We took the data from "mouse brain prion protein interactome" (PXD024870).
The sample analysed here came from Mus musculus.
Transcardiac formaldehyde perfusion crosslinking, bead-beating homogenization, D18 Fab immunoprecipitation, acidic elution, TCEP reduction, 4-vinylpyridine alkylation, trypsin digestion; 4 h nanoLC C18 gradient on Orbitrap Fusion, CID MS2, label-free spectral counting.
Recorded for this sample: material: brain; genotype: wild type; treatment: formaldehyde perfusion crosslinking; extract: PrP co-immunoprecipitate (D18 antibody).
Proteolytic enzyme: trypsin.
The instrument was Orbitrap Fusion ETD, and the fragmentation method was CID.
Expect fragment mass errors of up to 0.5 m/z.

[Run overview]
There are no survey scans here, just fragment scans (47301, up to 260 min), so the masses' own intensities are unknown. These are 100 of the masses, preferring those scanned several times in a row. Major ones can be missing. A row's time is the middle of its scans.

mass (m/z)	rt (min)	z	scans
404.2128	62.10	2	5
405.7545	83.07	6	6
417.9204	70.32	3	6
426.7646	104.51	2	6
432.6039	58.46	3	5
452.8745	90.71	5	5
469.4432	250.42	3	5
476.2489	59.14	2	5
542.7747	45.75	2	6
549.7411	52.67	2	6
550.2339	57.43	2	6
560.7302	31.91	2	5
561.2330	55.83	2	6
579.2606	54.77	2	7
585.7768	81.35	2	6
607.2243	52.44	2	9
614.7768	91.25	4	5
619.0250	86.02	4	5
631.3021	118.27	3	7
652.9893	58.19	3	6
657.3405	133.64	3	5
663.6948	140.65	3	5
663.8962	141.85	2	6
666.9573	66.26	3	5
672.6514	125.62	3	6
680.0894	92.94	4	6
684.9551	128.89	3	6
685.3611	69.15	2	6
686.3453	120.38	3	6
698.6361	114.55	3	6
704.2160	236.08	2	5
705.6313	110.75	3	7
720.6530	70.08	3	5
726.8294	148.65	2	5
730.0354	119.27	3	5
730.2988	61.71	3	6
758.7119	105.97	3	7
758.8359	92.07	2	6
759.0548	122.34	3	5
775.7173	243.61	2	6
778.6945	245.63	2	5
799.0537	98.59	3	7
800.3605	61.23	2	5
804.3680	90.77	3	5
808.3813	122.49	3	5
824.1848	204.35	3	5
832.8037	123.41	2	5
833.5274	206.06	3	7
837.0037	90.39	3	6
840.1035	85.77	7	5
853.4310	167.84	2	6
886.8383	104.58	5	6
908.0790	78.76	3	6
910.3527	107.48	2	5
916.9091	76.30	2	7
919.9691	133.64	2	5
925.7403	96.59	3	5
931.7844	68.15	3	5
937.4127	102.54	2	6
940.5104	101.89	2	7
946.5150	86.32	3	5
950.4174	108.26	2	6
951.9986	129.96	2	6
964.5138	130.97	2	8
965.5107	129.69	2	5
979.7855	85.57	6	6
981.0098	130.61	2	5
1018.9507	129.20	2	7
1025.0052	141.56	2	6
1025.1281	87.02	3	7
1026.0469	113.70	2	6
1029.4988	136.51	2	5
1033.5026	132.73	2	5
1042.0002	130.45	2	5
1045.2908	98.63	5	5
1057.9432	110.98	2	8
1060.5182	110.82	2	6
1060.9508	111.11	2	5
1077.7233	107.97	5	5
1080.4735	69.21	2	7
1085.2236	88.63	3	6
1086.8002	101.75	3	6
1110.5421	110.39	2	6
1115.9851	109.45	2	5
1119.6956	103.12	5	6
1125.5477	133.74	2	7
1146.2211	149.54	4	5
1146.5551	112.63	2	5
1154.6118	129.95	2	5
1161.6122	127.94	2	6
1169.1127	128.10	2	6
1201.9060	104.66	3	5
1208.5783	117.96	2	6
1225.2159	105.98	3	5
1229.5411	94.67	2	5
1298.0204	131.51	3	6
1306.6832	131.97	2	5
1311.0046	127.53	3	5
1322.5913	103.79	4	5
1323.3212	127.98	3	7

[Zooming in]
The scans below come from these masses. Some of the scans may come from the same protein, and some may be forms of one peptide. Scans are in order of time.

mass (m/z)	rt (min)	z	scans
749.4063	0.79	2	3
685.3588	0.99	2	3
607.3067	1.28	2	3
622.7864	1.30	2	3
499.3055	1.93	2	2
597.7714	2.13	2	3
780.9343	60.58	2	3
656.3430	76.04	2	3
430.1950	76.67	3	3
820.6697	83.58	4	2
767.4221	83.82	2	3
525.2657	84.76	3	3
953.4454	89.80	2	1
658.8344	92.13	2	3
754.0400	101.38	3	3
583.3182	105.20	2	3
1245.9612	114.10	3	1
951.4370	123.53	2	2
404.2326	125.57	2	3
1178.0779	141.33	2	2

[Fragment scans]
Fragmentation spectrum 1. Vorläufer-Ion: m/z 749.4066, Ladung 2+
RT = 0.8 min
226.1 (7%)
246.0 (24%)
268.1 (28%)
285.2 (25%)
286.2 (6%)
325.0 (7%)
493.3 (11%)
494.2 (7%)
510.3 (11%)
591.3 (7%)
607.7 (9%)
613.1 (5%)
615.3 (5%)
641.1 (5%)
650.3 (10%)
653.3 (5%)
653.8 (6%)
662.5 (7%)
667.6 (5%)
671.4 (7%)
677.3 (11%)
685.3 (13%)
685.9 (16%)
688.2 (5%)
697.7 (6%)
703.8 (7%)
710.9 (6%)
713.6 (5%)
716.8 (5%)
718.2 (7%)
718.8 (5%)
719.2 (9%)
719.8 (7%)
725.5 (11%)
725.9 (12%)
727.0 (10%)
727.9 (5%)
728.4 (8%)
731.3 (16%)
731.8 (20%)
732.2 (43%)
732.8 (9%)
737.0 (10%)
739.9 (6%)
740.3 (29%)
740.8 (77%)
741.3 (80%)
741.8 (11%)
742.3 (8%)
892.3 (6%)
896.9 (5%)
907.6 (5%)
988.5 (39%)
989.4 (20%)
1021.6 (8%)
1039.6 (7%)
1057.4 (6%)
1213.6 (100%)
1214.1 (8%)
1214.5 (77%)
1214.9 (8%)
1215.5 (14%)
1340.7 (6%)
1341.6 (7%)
Fragment annotation:
- b2-NH3, 268.1
- b2, 285.2
- b4-NH3, 493.3
- b4, 510.3
- y6, 591.3
- y13 2+, 685.3
- prec-H2O 2+, 740.3
- prec-NH3 2+, 741.3
- b8, 907.6
- y10, 988.5
- y10 13C, 989.4
- b9, 1021.6
- y12, 1213.6
Candidate: KRPKPGGWNTGGSR - very strong, 99%
From: Major prion protein (Prnp, P04925)

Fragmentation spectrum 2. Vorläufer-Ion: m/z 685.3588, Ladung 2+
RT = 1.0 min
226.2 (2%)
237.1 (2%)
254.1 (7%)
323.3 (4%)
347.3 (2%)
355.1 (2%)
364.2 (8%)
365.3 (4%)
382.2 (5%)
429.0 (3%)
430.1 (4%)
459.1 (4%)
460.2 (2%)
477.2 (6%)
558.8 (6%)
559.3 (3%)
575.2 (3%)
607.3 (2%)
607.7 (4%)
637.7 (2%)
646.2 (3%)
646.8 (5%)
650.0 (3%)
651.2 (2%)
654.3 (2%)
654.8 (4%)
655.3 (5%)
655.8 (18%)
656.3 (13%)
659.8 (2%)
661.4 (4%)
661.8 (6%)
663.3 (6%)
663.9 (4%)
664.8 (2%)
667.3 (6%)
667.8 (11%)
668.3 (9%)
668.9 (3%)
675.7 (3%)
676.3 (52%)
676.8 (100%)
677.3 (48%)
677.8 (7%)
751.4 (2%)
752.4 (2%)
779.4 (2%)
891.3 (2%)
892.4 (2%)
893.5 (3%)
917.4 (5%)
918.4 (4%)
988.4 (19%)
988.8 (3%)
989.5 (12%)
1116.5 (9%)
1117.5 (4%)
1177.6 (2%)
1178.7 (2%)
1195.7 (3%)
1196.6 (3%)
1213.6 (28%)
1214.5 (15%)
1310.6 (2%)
Compared with scan 1, the neutral mass is about 128.10 Da lighter. The peaks in common include that scan's y10 and y12. Moved by the same mass: scan 1's b4 to 382.2 (b3 here), b8 to 779.4 (b7 here), b9 to 893.5 (b8 here).
Fragment annotation:
- a2, 226.2
- b2-NH3, 237.1
- b2, 254.1
- b3-H2O, 364.2
- b3, 382.2
- y5-H2O, 459.1
- y5, 477.2
- y11 2+, 558.8
- b6-H2O, 575.2
- y12 2+, 607.3
- prec-H2O 2+, 676.3
- a7, 751.4
- b7, 779.4
- y9, 891.3
- b8, 893.5
- y10, 988.4
- y11, 1116.5
- y11 13C, 1117.5
- y12, 1213.6
- y12 13C, 1214.5
Candidate: RPKPGGWNTGGSR - very strong, 99%
From: Major prion protein (Prnp, P04925)

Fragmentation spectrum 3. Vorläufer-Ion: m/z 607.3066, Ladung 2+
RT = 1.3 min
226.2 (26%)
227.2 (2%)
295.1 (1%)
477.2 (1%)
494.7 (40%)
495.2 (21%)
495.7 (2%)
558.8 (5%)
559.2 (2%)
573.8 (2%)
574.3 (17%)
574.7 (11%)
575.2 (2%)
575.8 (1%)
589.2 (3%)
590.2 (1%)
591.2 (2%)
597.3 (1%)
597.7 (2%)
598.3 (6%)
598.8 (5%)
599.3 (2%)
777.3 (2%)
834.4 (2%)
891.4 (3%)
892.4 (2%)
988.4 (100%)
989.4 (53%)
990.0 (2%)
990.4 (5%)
Against scan 2, this peptide measures about 156.10 Da lighter. The peaks in common include that scan's y5, y9, y10 and y11 2+. Shifted by that mass: scan 2's b3 to 226.2 (b2 here).
Fragment annotation:
- b2, 226.2
- y5, 477.2
- y10 2+, 494.7
- y11 2+, 558.8
- y6-NH3, 574.3
- y6, 591.2
- prec-H2O 2+, 598.3
- y9, 891.4
- y9 13C, 892.4
- y10, 988.4
- y10 13C, 989.4
Candidate: PKPGGWNTGGSR - very strong, 99%
From: Major prion protein (Prnp, P04925)

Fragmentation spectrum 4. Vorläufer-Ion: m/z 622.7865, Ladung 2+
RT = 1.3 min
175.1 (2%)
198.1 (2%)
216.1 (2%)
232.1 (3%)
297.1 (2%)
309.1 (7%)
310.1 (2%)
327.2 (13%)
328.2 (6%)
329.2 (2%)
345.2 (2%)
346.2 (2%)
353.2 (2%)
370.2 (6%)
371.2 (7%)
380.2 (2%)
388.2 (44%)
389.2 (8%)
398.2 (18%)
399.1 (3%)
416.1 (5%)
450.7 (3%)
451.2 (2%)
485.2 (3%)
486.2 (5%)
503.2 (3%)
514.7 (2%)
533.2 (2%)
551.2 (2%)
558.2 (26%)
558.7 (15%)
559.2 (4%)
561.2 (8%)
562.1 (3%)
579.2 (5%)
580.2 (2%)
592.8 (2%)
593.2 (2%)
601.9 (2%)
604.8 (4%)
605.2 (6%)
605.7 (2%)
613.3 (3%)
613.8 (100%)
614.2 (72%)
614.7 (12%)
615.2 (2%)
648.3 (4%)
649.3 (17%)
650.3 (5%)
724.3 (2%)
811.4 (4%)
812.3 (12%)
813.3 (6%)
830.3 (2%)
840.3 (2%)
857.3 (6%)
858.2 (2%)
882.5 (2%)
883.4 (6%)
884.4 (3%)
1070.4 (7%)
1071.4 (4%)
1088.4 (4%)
Fragment annotation:
- y1, 175.1
- b3-H2O, 327.2
- y3-H2O, 370.2
- y3-NH3, 371.2
- y3, 388.2
- y3 13C, 389.2
- b4-H2O, 398.2
- b4, 416.1
- y7 2+, 450.7
- y4-H2O, 485.2
- y4-NH3, 486.2
- y4, 503.2
- y8 2+, 514.7
- y9 2+, 558.2
- b5-H2O, 561.2
- b5, 579.2
- b5 13C, 580.2
- prec-H2O 2+, 613.8
- y5-H2O, 648.3
- y5-NH3, 649.3
- y5-NH3 13C, 650.3
- b6-H2O, 724.3
- y6-H2O, 811.4
- y6-NH3, 812.3
- y6-NH3 13C, 813.3
- b7-NH3, 840.3
- b7, 857.3
- b7 13C, 858.2
- y7-NH3, 883.4
- y7-NH3 13C, 884.4
- b9, 1070.4
- b9 13C, 1071.4
Candidate: ESQAYYDGRR - very strong, 99%
From: Major prion protein (Prnp, P04925)

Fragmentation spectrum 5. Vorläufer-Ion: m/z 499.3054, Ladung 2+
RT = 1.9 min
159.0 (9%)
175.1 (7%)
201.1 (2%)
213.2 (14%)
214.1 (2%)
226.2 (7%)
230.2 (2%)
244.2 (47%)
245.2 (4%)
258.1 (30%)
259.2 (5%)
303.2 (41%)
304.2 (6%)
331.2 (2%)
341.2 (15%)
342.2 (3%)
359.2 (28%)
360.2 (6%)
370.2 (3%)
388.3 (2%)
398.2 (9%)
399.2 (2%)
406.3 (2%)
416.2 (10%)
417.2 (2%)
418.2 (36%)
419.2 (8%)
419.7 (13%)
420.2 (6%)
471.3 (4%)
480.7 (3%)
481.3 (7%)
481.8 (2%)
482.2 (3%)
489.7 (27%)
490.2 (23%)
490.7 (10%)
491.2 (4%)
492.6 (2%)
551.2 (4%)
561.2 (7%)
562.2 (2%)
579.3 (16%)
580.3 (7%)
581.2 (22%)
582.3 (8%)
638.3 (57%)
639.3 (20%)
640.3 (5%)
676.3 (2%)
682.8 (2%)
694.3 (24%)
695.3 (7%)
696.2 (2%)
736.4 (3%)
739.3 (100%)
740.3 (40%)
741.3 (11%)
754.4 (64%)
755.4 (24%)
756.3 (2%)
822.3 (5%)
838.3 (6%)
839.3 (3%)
Fragment annotation:
- b2, 159.0
- y2-H2O, 226.2
- y2, 244.2
- a4, 331.2
- y3 or b4-H2O, 341.2
- b4, 359.2
- b4 13C, 360.2
- a5, 388.3
- b5-H2O, 398.2
- b5, 416.2
- b5 13C, 417.2
- prec-H2O 2+, 490.2
- b8-H2O, 736.4
- b8, 754.4
- b8 13C, 755.4
Candidate: TGTVGKLPPK - moderate, 75% / TGVTGKLPPK - very weak, 5%
These differ by one swap of neighbours.
From: Solute carrier family 4 (anion exchanger), member 1, adaptor protein (Slc4a1ap, E9PX68), if the peptide is right

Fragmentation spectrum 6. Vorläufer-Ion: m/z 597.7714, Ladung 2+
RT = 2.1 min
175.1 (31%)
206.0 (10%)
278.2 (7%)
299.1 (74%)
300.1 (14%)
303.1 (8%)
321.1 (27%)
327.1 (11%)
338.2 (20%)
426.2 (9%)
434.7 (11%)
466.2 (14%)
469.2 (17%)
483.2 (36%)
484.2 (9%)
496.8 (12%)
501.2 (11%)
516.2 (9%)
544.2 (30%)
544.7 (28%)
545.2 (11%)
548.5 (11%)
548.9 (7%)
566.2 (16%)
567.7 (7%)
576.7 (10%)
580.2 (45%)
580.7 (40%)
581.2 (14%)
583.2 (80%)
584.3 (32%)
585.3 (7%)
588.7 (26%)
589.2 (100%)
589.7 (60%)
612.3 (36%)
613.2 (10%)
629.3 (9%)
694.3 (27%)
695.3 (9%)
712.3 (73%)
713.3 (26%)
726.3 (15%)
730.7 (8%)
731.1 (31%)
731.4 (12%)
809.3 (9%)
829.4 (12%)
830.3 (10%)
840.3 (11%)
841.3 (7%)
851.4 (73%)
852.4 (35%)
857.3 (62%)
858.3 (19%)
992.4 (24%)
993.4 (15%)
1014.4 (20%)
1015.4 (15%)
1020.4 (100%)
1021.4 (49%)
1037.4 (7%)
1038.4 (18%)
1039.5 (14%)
Fragment annotation:
- y1, 175.1
- a2, 299.1
- y2-NH3, 321.1
- b2, 327.1
- y2, 338.2
- y6 2+, 434.7
- b3-NH3, 466.2
- y3, 469.2
- b3, 483.2
- b3 13C, 484.2
- y7 2+, 516.2
- y4-NH3, 566.2
- y4, 583.2
- y4 13C, 584.3
- prec-H2O 2+, 588.7
- prec-NH3 2+, 589.7
- b4, 612.3
- b4 13C, 613.2
- y5-H2O, 694.3
- y5-H2O 13C, 695.3
- y5, 712.3
- y5 13C, 713.3
- b5, 726.3
- a6, 829.4
- b6-NH3, 840.3
- b6-NH3 13C, 841.3
- b6, 857.3
- b6 13C, 858.3
- a7, 992.4
- y7-NH3, 1014.4
- y7-NH3 13C, 1015.4
- b7, 1020.4
- b7 13C, 1021.4
Candidate: YYRENMYR - very strong, 99%
From: Major prion protein (Prnp, P04925)

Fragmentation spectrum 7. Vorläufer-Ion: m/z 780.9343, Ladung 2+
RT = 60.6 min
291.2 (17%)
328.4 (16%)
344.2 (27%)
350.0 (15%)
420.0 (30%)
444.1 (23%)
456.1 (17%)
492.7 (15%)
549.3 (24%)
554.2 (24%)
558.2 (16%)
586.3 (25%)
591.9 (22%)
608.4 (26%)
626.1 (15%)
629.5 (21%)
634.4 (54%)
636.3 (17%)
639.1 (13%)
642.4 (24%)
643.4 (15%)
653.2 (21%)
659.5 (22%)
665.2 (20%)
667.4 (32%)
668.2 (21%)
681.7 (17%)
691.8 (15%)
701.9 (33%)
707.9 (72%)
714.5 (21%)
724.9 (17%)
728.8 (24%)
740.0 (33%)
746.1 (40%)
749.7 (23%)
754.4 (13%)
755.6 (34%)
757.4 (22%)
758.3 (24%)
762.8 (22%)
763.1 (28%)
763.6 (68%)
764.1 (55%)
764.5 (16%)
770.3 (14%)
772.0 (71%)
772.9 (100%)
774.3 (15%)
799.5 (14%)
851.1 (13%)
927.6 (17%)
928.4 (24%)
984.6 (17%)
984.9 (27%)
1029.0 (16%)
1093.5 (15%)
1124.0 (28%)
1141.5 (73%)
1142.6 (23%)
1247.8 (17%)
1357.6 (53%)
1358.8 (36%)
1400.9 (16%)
Fragment annotation:
- y4, 420.0
- b4, 444.1
- y6, 634.4
- a6, 642.4
- b6-NH3, 653.2
- b13 2+, 707.9
- y7, 763.1
- prec-H2O 2+, 772.0
- prec-NH3 2+, 772.9
- b10, 1141.5
- b10 13C, 1142.6
- b12, 1357.6
Candidate: GRTELLKETISEGK - strong, 95%
From: Myelin-oligodendrocyte glycoprotein (Mog, Q61885)

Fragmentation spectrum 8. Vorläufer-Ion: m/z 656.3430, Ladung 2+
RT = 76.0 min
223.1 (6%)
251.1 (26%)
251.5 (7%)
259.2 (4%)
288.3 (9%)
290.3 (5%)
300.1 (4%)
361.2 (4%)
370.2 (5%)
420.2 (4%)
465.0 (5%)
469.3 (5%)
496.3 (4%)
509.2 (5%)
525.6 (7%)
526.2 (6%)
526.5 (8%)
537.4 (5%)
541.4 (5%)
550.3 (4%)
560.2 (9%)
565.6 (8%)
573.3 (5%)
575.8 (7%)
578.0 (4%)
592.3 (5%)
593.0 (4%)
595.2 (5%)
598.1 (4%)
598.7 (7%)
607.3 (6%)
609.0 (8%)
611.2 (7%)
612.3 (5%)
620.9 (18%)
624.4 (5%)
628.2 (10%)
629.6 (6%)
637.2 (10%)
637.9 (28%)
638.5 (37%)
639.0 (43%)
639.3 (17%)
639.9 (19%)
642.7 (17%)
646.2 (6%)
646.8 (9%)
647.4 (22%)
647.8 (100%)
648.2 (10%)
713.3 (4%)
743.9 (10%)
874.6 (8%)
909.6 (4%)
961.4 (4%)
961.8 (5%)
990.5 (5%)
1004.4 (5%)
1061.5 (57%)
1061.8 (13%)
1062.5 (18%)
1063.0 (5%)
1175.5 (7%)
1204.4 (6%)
Fragment annotation:
- a2, 223.1
- b2, 251.1
- y2, 288.3
- y3-NH3, 370.2
- b5, 496.3
- b6-H2O, 592.3
- prec-H2O 2+, 647.8
- y9, 1061.5
Candidate: HLTSGNWEVIR - strong, 85%
From: Inactive dipeptidyl peptidase 10 (Dpp10, Q6NXK7)

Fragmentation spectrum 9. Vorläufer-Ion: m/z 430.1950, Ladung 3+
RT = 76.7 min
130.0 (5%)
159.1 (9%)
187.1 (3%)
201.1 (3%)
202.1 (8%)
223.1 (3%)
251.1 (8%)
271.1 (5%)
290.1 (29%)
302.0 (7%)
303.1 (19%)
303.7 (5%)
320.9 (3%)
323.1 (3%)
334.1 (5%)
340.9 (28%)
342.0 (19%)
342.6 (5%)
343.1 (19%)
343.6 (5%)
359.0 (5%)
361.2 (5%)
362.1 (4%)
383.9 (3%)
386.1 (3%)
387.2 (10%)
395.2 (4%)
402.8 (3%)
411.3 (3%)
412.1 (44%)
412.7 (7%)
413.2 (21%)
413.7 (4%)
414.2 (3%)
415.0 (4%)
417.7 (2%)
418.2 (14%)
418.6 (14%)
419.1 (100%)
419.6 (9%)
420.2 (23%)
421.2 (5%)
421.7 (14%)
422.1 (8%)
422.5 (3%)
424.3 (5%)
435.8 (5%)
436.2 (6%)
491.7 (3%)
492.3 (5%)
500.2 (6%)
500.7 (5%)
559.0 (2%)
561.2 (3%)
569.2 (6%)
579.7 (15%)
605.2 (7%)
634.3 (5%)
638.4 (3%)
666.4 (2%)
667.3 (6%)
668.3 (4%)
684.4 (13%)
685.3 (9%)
Fragment annotation:
- y3 2+, 202.1
- y2, 290.1
- y5 2+, 303.1
- b6 2+, 343.1
- y7 2+, 418.2
- b5, 569.2
- y5, 605.2
- b6, 684.4
Candidate: EPVQDDSDLDR - strong, 90%
From: Cytoplasmic dynein 1 intermediate chain 1 (Dync1i1, O88485)

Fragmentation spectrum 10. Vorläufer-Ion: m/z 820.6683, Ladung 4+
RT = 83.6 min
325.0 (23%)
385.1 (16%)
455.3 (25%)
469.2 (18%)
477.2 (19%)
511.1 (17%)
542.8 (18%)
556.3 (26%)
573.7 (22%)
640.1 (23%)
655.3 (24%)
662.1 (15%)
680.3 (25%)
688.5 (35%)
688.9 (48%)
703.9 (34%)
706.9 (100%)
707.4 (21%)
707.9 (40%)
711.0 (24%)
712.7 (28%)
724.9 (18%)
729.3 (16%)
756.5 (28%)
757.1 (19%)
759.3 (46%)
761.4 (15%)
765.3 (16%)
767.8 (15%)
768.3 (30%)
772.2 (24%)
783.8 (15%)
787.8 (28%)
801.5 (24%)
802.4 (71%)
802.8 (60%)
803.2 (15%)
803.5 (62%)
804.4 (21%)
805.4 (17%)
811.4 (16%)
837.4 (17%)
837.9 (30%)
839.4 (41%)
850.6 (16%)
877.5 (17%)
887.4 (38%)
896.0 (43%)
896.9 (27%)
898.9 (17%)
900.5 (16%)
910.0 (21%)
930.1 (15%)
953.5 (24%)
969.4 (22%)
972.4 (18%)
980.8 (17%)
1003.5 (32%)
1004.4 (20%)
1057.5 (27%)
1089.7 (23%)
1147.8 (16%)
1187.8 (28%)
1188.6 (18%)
Fragment annotation:
- y7-NH3, 655.3
- b12 2+, 688.5
- y15 2+, 768.3
- b14 2+, 802.4
- b15 2+ or b23 3+, 837.4
- y17 2+, 839.4
- y18 2+, 896.0
- b8, 1003.5
- b8 13C, 1004.4
Candidate: KIYQNIQDGSLDLNAAESGVQHKPSAPQGGR picked at isotope +1 - weak, 60% / KIYQN[Deamidated]IQDGSLDLNAAESGVQHKPSAPQGGR - very weak, 15%
From: Ras-related protein Rab-14 (Rab14, Q91V41), if the peptide is right

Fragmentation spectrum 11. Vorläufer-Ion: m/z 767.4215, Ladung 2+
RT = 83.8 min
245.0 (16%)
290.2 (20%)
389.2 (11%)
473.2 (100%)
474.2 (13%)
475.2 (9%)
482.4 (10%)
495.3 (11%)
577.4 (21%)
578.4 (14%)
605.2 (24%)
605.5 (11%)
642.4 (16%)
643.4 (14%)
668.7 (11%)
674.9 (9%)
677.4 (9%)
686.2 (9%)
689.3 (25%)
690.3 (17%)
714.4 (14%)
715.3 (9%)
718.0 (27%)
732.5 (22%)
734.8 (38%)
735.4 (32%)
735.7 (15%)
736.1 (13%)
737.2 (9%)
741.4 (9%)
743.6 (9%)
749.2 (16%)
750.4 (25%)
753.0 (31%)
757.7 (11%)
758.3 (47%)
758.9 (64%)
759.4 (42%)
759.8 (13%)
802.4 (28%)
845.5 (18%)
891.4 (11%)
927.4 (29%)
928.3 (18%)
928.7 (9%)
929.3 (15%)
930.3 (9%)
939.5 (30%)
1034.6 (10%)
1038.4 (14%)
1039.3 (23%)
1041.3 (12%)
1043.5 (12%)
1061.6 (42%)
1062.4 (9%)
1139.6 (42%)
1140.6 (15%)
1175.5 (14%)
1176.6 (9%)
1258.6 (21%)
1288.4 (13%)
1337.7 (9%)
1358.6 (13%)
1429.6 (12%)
Fragment annotation:
- y4, 473.2
- y4 13C, 474.2
- b5, 482.4
- b6-H2O, 577.4
- y6, 689.3
- b7-H2O, 714.4
- y13 2+, 718.0
- b7, 732.5
- prec-H2O 2+, 758.3
- y7, 802.4
- b8, 845.5
- y8, 939.5
- y9-H2O, 1034.6
- b10-H2O, 1043.5
- b10, 1061.6
- b10 13C, 1062.4
- y10, 1139.6
- y10 13C, 1140.6
- b11, 1175.5
- b11 13C, 1176.6
- y12, 1337.7
Candidate: VPVVSLHITDNPSR - very strong, 99%
From: Inactive dipeptidyl peptidase 10 (Dpp10, Q6NXK7)

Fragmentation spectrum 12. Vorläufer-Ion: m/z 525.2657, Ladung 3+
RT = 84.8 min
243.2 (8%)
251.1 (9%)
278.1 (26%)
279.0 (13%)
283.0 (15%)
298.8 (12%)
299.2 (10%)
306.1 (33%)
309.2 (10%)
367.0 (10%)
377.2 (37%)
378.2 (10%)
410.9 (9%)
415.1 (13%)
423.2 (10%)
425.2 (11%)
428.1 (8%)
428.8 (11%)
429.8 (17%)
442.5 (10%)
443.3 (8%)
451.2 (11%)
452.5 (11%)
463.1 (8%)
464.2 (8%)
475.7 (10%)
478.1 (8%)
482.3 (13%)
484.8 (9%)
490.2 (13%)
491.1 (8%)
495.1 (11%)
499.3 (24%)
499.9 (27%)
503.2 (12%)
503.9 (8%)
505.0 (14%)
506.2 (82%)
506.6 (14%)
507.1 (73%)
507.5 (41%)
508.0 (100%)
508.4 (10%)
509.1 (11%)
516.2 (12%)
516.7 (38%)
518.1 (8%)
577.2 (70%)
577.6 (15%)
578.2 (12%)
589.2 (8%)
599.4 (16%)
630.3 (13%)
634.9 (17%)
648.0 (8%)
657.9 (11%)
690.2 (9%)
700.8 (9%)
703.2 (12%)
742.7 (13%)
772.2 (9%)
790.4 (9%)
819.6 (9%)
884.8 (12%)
Fragment annotation:
- y2, 306.1
- y3, 377.2
- b9 2+, 499.3
- y4, 506.2
- y5, 577.2
- b11 2+, 599.4
- b12 2+, 634.9
- y6, 690.2
Candidate: TPRPMTAELAEAMR - very strong, 99%
From: Contactin-associated protein 1 (Cntnap1, O54991)

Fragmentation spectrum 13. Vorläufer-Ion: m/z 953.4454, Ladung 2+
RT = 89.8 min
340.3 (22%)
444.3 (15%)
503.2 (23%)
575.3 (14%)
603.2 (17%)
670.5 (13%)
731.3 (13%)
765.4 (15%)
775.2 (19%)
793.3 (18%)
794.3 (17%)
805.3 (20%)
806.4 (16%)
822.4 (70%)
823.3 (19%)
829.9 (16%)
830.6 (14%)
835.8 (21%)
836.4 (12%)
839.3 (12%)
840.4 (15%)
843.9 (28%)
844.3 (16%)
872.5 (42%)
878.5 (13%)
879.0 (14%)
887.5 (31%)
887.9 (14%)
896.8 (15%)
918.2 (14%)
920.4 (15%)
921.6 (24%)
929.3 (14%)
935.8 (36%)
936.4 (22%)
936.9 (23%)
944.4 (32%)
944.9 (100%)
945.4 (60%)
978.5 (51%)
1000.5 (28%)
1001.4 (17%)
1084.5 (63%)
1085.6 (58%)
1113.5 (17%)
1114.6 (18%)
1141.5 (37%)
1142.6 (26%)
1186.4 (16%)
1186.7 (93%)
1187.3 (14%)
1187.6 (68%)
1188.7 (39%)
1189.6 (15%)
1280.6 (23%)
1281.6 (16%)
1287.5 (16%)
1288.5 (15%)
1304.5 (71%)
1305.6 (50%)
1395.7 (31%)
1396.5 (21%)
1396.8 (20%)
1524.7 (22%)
Fragment annotation:
- b4, 503.2
- b6, 765.4
- y7, 822.4
- y7 13C, 823.3
- b13 2+, 843.9
- b14 2+, 887.5
- prec-H2O 2+, 944.9
- prec-NH3 2+, 945.4
- y8, 978.5
- b8, 1084.5
- y9, 1141.5
- y9 13C, 1142.6
- b10, 1280.6
- b10 13C, 1281.6
- y10, 1304.5
- y10 13C, 1305.6
- b11, 1395.7
- b11 13C, 1396.5
Candidate: YPNQVYYRPVDQYSN - very strong, 99%
From: Major prion protein (Prnp, P04925)

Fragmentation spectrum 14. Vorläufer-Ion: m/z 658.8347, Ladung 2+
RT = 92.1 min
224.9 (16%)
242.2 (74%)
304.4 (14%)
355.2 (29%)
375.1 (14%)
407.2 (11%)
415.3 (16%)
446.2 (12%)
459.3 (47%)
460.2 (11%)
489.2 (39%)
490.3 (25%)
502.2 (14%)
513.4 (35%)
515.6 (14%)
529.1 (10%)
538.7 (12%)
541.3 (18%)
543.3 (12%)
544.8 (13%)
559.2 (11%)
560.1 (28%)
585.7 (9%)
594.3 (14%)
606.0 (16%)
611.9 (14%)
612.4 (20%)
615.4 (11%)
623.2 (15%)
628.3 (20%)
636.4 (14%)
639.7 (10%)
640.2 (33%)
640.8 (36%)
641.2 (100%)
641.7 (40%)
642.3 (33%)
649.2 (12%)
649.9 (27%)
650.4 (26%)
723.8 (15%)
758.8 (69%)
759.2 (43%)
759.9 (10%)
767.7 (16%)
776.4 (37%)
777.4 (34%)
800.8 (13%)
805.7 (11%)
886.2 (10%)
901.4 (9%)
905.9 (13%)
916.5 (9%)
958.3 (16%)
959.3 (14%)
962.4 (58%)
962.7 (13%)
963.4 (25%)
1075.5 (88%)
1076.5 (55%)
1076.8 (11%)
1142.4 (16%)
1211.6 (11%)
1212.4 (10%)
Fragment annotation:
- b2, 242.2
- b3, 355.2
- y4, 489.2
- b4, 541.3
- y5-NH3, 543.3
- y5, 560.1
- a5, 628.3
- prec-H2O 2+, 649.9
- y7, 776.4
- y8, 962.4
- y9, 1075.5
- y9 13C, 1076.5
- b10, 1142.4
Candidate: LQIWDTAGQER - weak, 50% / LQLWDTAGQER - weak, 50%
The sequence fits with Ile and with Leu.
From: Ras-related protein Rab-1A (Rab1a, P62821) (or a close relative)

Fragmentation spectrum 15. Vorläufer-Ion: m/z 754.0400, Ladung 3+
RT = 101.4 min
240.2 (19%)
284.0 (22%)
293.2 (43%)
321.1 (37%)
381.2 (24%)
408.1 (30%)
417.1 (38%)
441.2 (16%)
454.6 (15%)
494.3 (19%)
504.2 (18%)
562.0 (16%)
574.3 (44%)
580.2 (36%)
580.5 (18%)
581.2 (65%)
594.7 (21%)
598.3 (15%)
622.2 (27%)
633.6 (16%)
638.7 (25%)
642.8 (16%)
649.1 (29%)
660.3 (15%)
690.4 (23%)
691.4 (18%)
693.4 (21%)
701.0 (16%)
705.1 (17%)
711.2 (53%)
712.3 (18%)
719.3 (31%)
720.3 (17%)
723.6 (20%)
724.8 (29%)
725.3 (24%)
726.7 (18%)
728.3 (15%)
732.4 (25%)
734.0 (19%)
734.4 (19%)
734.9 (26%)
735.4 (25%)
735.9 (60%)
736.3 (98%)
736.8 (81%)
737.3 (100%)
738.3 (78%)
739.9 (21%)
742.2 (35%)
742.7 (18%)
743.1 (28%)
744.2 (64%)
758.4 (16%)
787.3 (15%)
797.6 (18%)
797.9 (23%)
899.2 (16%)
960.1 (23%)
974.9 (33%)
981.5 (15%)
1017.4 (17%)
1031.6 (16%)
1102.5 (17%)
Fragment annotation: none made
Candidate: unknown

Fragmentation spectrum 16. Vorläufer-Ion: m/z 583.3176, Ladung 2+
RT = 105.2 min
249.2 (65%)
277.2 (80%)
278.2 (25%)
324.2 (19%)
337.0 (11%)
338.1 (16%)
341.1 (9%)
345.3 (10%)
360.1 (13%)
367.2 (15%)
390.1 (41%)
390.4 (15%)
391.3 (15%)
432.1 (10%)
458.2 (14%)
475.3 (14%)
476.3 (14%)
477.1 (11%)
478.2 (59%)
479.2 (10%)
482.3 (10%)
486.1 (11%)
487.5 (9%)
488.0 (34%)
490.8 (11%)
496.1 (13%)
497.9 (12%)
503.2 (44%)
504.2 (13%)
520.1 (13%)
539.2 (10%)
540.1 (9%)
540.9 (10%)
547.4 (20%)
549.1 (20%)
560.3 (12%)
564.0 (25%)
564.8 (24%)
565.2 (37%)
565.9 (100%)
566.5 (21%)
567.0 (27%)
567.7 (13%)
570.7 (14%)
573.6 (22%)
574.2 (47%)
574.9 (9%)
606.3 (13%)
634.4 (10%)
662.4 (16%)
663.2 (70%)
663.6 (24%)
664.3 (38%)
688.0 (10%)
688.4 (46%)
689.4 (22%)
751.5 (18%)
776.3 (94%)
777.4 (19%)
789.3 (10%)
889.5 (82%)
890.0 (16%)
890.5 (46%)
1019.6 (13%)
Fragment annotation:
- a2, 249.2
- b2, 277.2
- y4, 360.1
- b3, 390.1
- a4, 475.3
- b4, 503.2
- b4 13C, 504.2
- b5, 560.3
- prec-H2O 2+, 574.2
- y6, 606.3
- y7, 663.2
- y8, 776.3
- y8 13C, 777.4
- y9, 889.5
- b10, 1019.6
Candidate: YIIIGDMGVGK - very strong, 99%
From: Ras-related protein Rab-14 (Rab14, Q91V41)

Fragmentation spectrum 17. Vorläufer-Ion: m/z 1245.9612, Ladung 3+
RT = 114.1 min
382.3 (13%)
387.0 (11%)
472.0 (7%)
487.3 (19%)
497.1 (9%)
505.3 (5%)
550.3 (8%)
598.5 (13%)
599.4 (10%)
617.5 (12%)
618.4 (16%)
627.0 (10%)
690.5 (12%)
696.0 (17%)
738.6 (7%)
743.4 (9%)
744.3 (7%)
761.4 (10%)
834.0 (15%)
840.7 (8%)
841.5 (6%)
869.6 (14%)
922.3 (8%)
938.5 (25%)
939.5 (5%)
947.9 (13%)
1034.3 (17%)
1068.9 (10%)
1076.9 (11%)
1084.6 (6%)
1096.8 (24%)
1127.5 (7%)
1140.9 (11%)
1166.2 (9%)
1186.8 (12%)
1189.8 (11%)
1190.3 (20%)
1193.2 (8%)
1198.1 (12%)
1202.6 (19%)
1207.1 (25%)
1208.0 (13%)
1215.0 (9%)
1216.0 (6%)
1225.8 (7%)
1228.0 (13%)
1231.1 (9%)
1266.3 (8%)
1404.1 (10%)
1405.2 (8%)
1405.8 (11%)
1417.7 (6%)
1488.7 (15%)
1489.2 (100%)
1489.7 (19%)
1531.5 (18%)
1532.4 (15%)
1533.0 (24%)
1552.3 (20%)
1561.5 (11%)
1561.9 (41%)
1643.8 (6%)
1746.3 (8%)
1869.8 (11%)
Fragment annotation:
- y4-H2O, 487.3
- y4, 505.3
- y12 2+, 598.5
- b6, 617.5
- b8-H2O, 743.4
- b8, 761.4
- y17 2+, 834.0
- y18 2+, 869.6
- y9, 938.5
- y9 13C, 939.5
- y21 2+, 1034.3
- b25 2+, 1127.5
- y30 2+, 1404.1
- y32 2+, 1488.7
Candidate: DVFAALGSPAPATGASGQASELAPSTADSAVPPAPAKTEK - strong, 90%
From: a variant or close relative of Neural cell adhesion molecule 1 (Ncam1, P13595)

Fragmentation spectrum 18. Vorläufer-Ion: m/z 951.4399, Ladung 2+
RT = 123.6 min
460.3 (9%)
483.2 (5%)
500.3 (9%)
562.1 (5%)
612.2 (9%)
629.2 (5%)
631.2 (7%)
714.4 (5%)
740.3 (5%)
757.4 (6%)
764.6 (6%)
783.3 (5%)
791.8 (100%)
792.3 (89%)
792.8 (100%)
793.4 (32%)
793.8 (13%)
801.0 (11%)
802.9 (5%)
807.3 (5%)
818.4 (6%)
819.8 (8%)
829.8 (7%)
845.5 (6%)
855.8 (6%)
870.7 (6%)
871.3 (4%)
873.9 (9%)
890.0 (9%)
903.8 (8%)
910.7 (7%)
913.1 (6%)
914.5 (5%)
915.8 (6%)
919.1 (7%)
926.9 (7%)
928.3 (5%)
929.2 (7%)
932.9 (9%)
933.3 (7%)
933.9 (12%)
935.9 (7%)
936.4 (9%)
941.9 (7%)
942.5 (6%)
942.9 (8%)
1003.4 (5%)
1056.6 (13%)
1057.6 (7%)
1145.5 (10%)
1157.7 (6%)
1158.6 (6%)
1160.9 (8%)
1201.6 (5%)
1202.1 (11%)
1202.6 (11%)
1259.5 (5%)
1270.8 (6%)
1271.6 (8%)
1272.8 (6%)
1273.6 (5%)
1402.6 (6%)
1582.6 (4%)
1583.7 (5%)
Fragment annotation:
- y4, 460.3
- b5-NH3, 483.2
- b5, 500.3
- b6-NH3, 612.2
- b7-H2O, 740.3
- b8, 845.5
- prec-H2O 2+, 942.5
- y12, 1402.6
Candidate: NATNVEQ[Deamidated]SFM[Oxidation]TMAAEIK - very weak, 20% / NATNVEQ[Deamidated]SFMTM[Oxidation]AAEIK - very weak, 10%
The site of the modification is ambiguous.
From: Ras-related protein Rab-1A (Rab1a, P62821), if the peptide is right

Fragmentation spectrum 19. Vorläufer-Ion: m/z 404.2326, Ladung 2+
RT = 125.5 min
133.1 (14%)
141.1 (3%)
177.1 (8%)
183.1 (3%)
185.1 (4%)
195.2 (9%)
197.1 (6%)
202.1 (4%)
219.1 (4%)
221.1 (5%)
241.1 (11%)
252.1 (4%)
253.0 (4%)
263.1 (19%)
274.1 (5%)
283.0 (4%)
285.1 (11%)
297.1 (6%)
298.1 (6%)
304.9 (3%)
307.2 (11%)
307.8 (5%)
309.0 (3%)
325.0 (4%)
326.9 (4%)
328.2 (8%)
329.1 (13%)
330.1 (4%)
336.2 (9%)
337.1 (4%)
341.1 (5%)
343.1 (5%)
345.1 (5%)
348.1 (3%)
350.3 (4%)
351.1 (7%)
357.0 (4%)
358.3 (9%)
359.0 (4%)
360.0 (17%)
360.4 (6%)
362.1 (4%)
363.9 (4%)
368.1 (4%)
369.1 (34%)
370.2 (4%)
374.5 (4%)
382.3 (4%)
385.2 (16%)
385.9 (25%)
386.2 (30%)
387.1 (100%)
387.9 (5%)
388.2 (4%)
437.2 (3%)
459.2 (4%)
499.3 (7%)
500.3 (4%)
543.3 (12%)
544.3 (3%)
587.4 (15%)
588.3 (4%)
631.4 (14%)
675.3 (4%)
Fragment annotation:
- b2, 285.1
- y3, 329.1
- b3, 382.3
Candidate: RQPPGPR - moderate, 80%
From: Calcium/calmodulin-dependent protein kinase kinase 2 (Camkk2, Q8C078), if the peptide is right

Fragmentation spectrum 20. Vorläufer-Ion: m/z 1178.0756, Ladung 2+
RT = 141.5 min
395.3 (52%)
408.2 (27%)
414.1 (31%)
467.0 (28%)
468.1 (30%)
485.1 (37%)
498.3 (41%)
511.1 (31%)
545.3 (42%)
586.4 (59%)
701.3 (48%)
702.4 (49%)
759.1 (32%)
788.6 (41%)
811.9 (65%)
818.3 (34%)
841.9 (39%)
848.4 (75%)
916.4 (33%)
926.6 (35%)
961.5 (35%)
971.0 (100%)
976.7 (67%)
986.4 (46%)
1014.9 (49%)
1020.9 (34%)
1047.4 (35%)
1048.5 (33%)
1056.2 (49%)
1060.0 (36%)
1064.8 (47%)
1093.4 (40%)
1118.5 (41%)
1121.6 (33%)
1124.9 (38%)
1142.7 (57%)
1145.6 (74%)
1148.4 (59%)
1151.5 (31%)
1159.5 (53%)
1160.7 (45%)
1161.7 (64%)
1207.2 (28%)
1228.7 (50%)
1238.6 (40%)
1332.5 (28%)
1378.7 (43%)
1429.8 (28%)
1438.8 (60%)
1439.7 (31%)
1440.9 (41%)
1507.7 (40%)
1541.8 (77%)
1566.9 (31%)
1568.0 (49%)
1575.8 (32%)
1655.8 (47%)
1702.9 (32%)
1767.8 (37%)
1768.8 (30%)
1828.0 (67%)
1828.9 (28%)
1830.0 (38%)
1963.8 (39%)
Fragment annotation:
- y4, 414.1
- b5, 545.3
- y7, 701.3
- b8, 788.6
- y8, 848.4
- b9, 916.4
- b10, 1047.4
- b11, 1118.5
- b13, 1378.7
- y13, 1439.7
- b14, 1507.7
- y14, 1568.0
- b16, 1767.8
- b16 13C, 1768.8
Candidate: VAMQDATAQMAM[Oxidation]LQ[Deamidated]FISSGLPK - moderate, 75% / VAMQDATAQMAM[Oxidation]LQFISSGLPK picked at isotope +1 - very weak, 10%
The 1 Da shift has two readings: isotope or deamidation.
From: Aconitate hydratase, mitochondrial (Aco2, Q99KI0)

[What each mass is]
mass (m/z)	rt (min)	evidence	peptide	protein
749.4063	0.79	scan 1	KRPKPGGWNTGGSR	Prnp
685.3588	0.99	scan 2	RPKPGGWNTGGSR	Prnp
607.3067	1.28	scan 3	PKPGGWNTGGSR	Prnp
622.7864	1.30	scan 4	ESQAYYDGRR	Prnp
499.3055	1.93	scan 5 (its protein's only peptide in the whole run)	TGTVGKLPPK (uncertain)	Slc4a1ap, if the peptide is right (rests on one peptide)
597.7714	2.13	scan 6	YYRENMYR	Prnp
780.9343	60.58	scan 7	GRTELLKETISEGK	Mog
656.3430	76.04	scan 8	HLTSGNWEVIR	Dpp10
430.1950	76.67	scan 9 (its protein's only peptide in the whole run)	EPVQDDSDLDR	Dync1i1 (rests on one peptide)
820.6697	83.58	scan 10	KIYQNIQDGSLDLNAAESGVQHKPSAPQGGR picked at isotope +1 (uncertain)	Rab14, if the peptide is right
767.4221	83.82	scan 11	VPVVSLHITDNPSR	Dpp10
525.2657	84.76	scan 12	TPRPMTAELAEAMR	Cntnap1
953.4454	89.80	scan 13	YPNQVYYRPVDQYSN	Prnp
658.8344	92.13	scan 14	LQIWDTAGQER (I or L uncertain)	Rab1a (or a close relative)
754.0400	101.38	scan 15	unknown	-
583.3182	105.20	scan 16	YIIIGDMGVGK	Rab14
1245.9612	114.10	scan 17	DVFAALGSPAPATGASGQASELAPSTADSAVPPAPAKTEK	a variant or close relative of Ncam1
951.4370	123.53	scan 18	NATNVEQ[Deamidated]SFM[Oxidation]TMAAEIK (only a guess)	Rab1a, if the peptide is right
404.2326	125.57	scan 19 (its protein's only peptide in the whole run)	RQPPGPR (uncertain)	Camkk2, if the peptide is right (rests on one peptide)
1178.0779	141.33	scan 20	VAMQDATAQMAM[Oxidation]LQ[Deamidated]FISSGLPK (uncertain)	Aco2

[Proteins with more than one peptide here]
- Scans 1, 2, 3, 4, 6 and 13: 6 peptides of Major prion protein (Prnp, P04925). These scans cover residues 24-37, 148-170 and 220-229 of its 254 residues.
- Scans 8 and 11: 2 peptides of Inactive dipeptidyl peptidase 10 (Dpp10, Q6NXK7). These scans cover residues 418-428 and 499-512 of its 797 residues.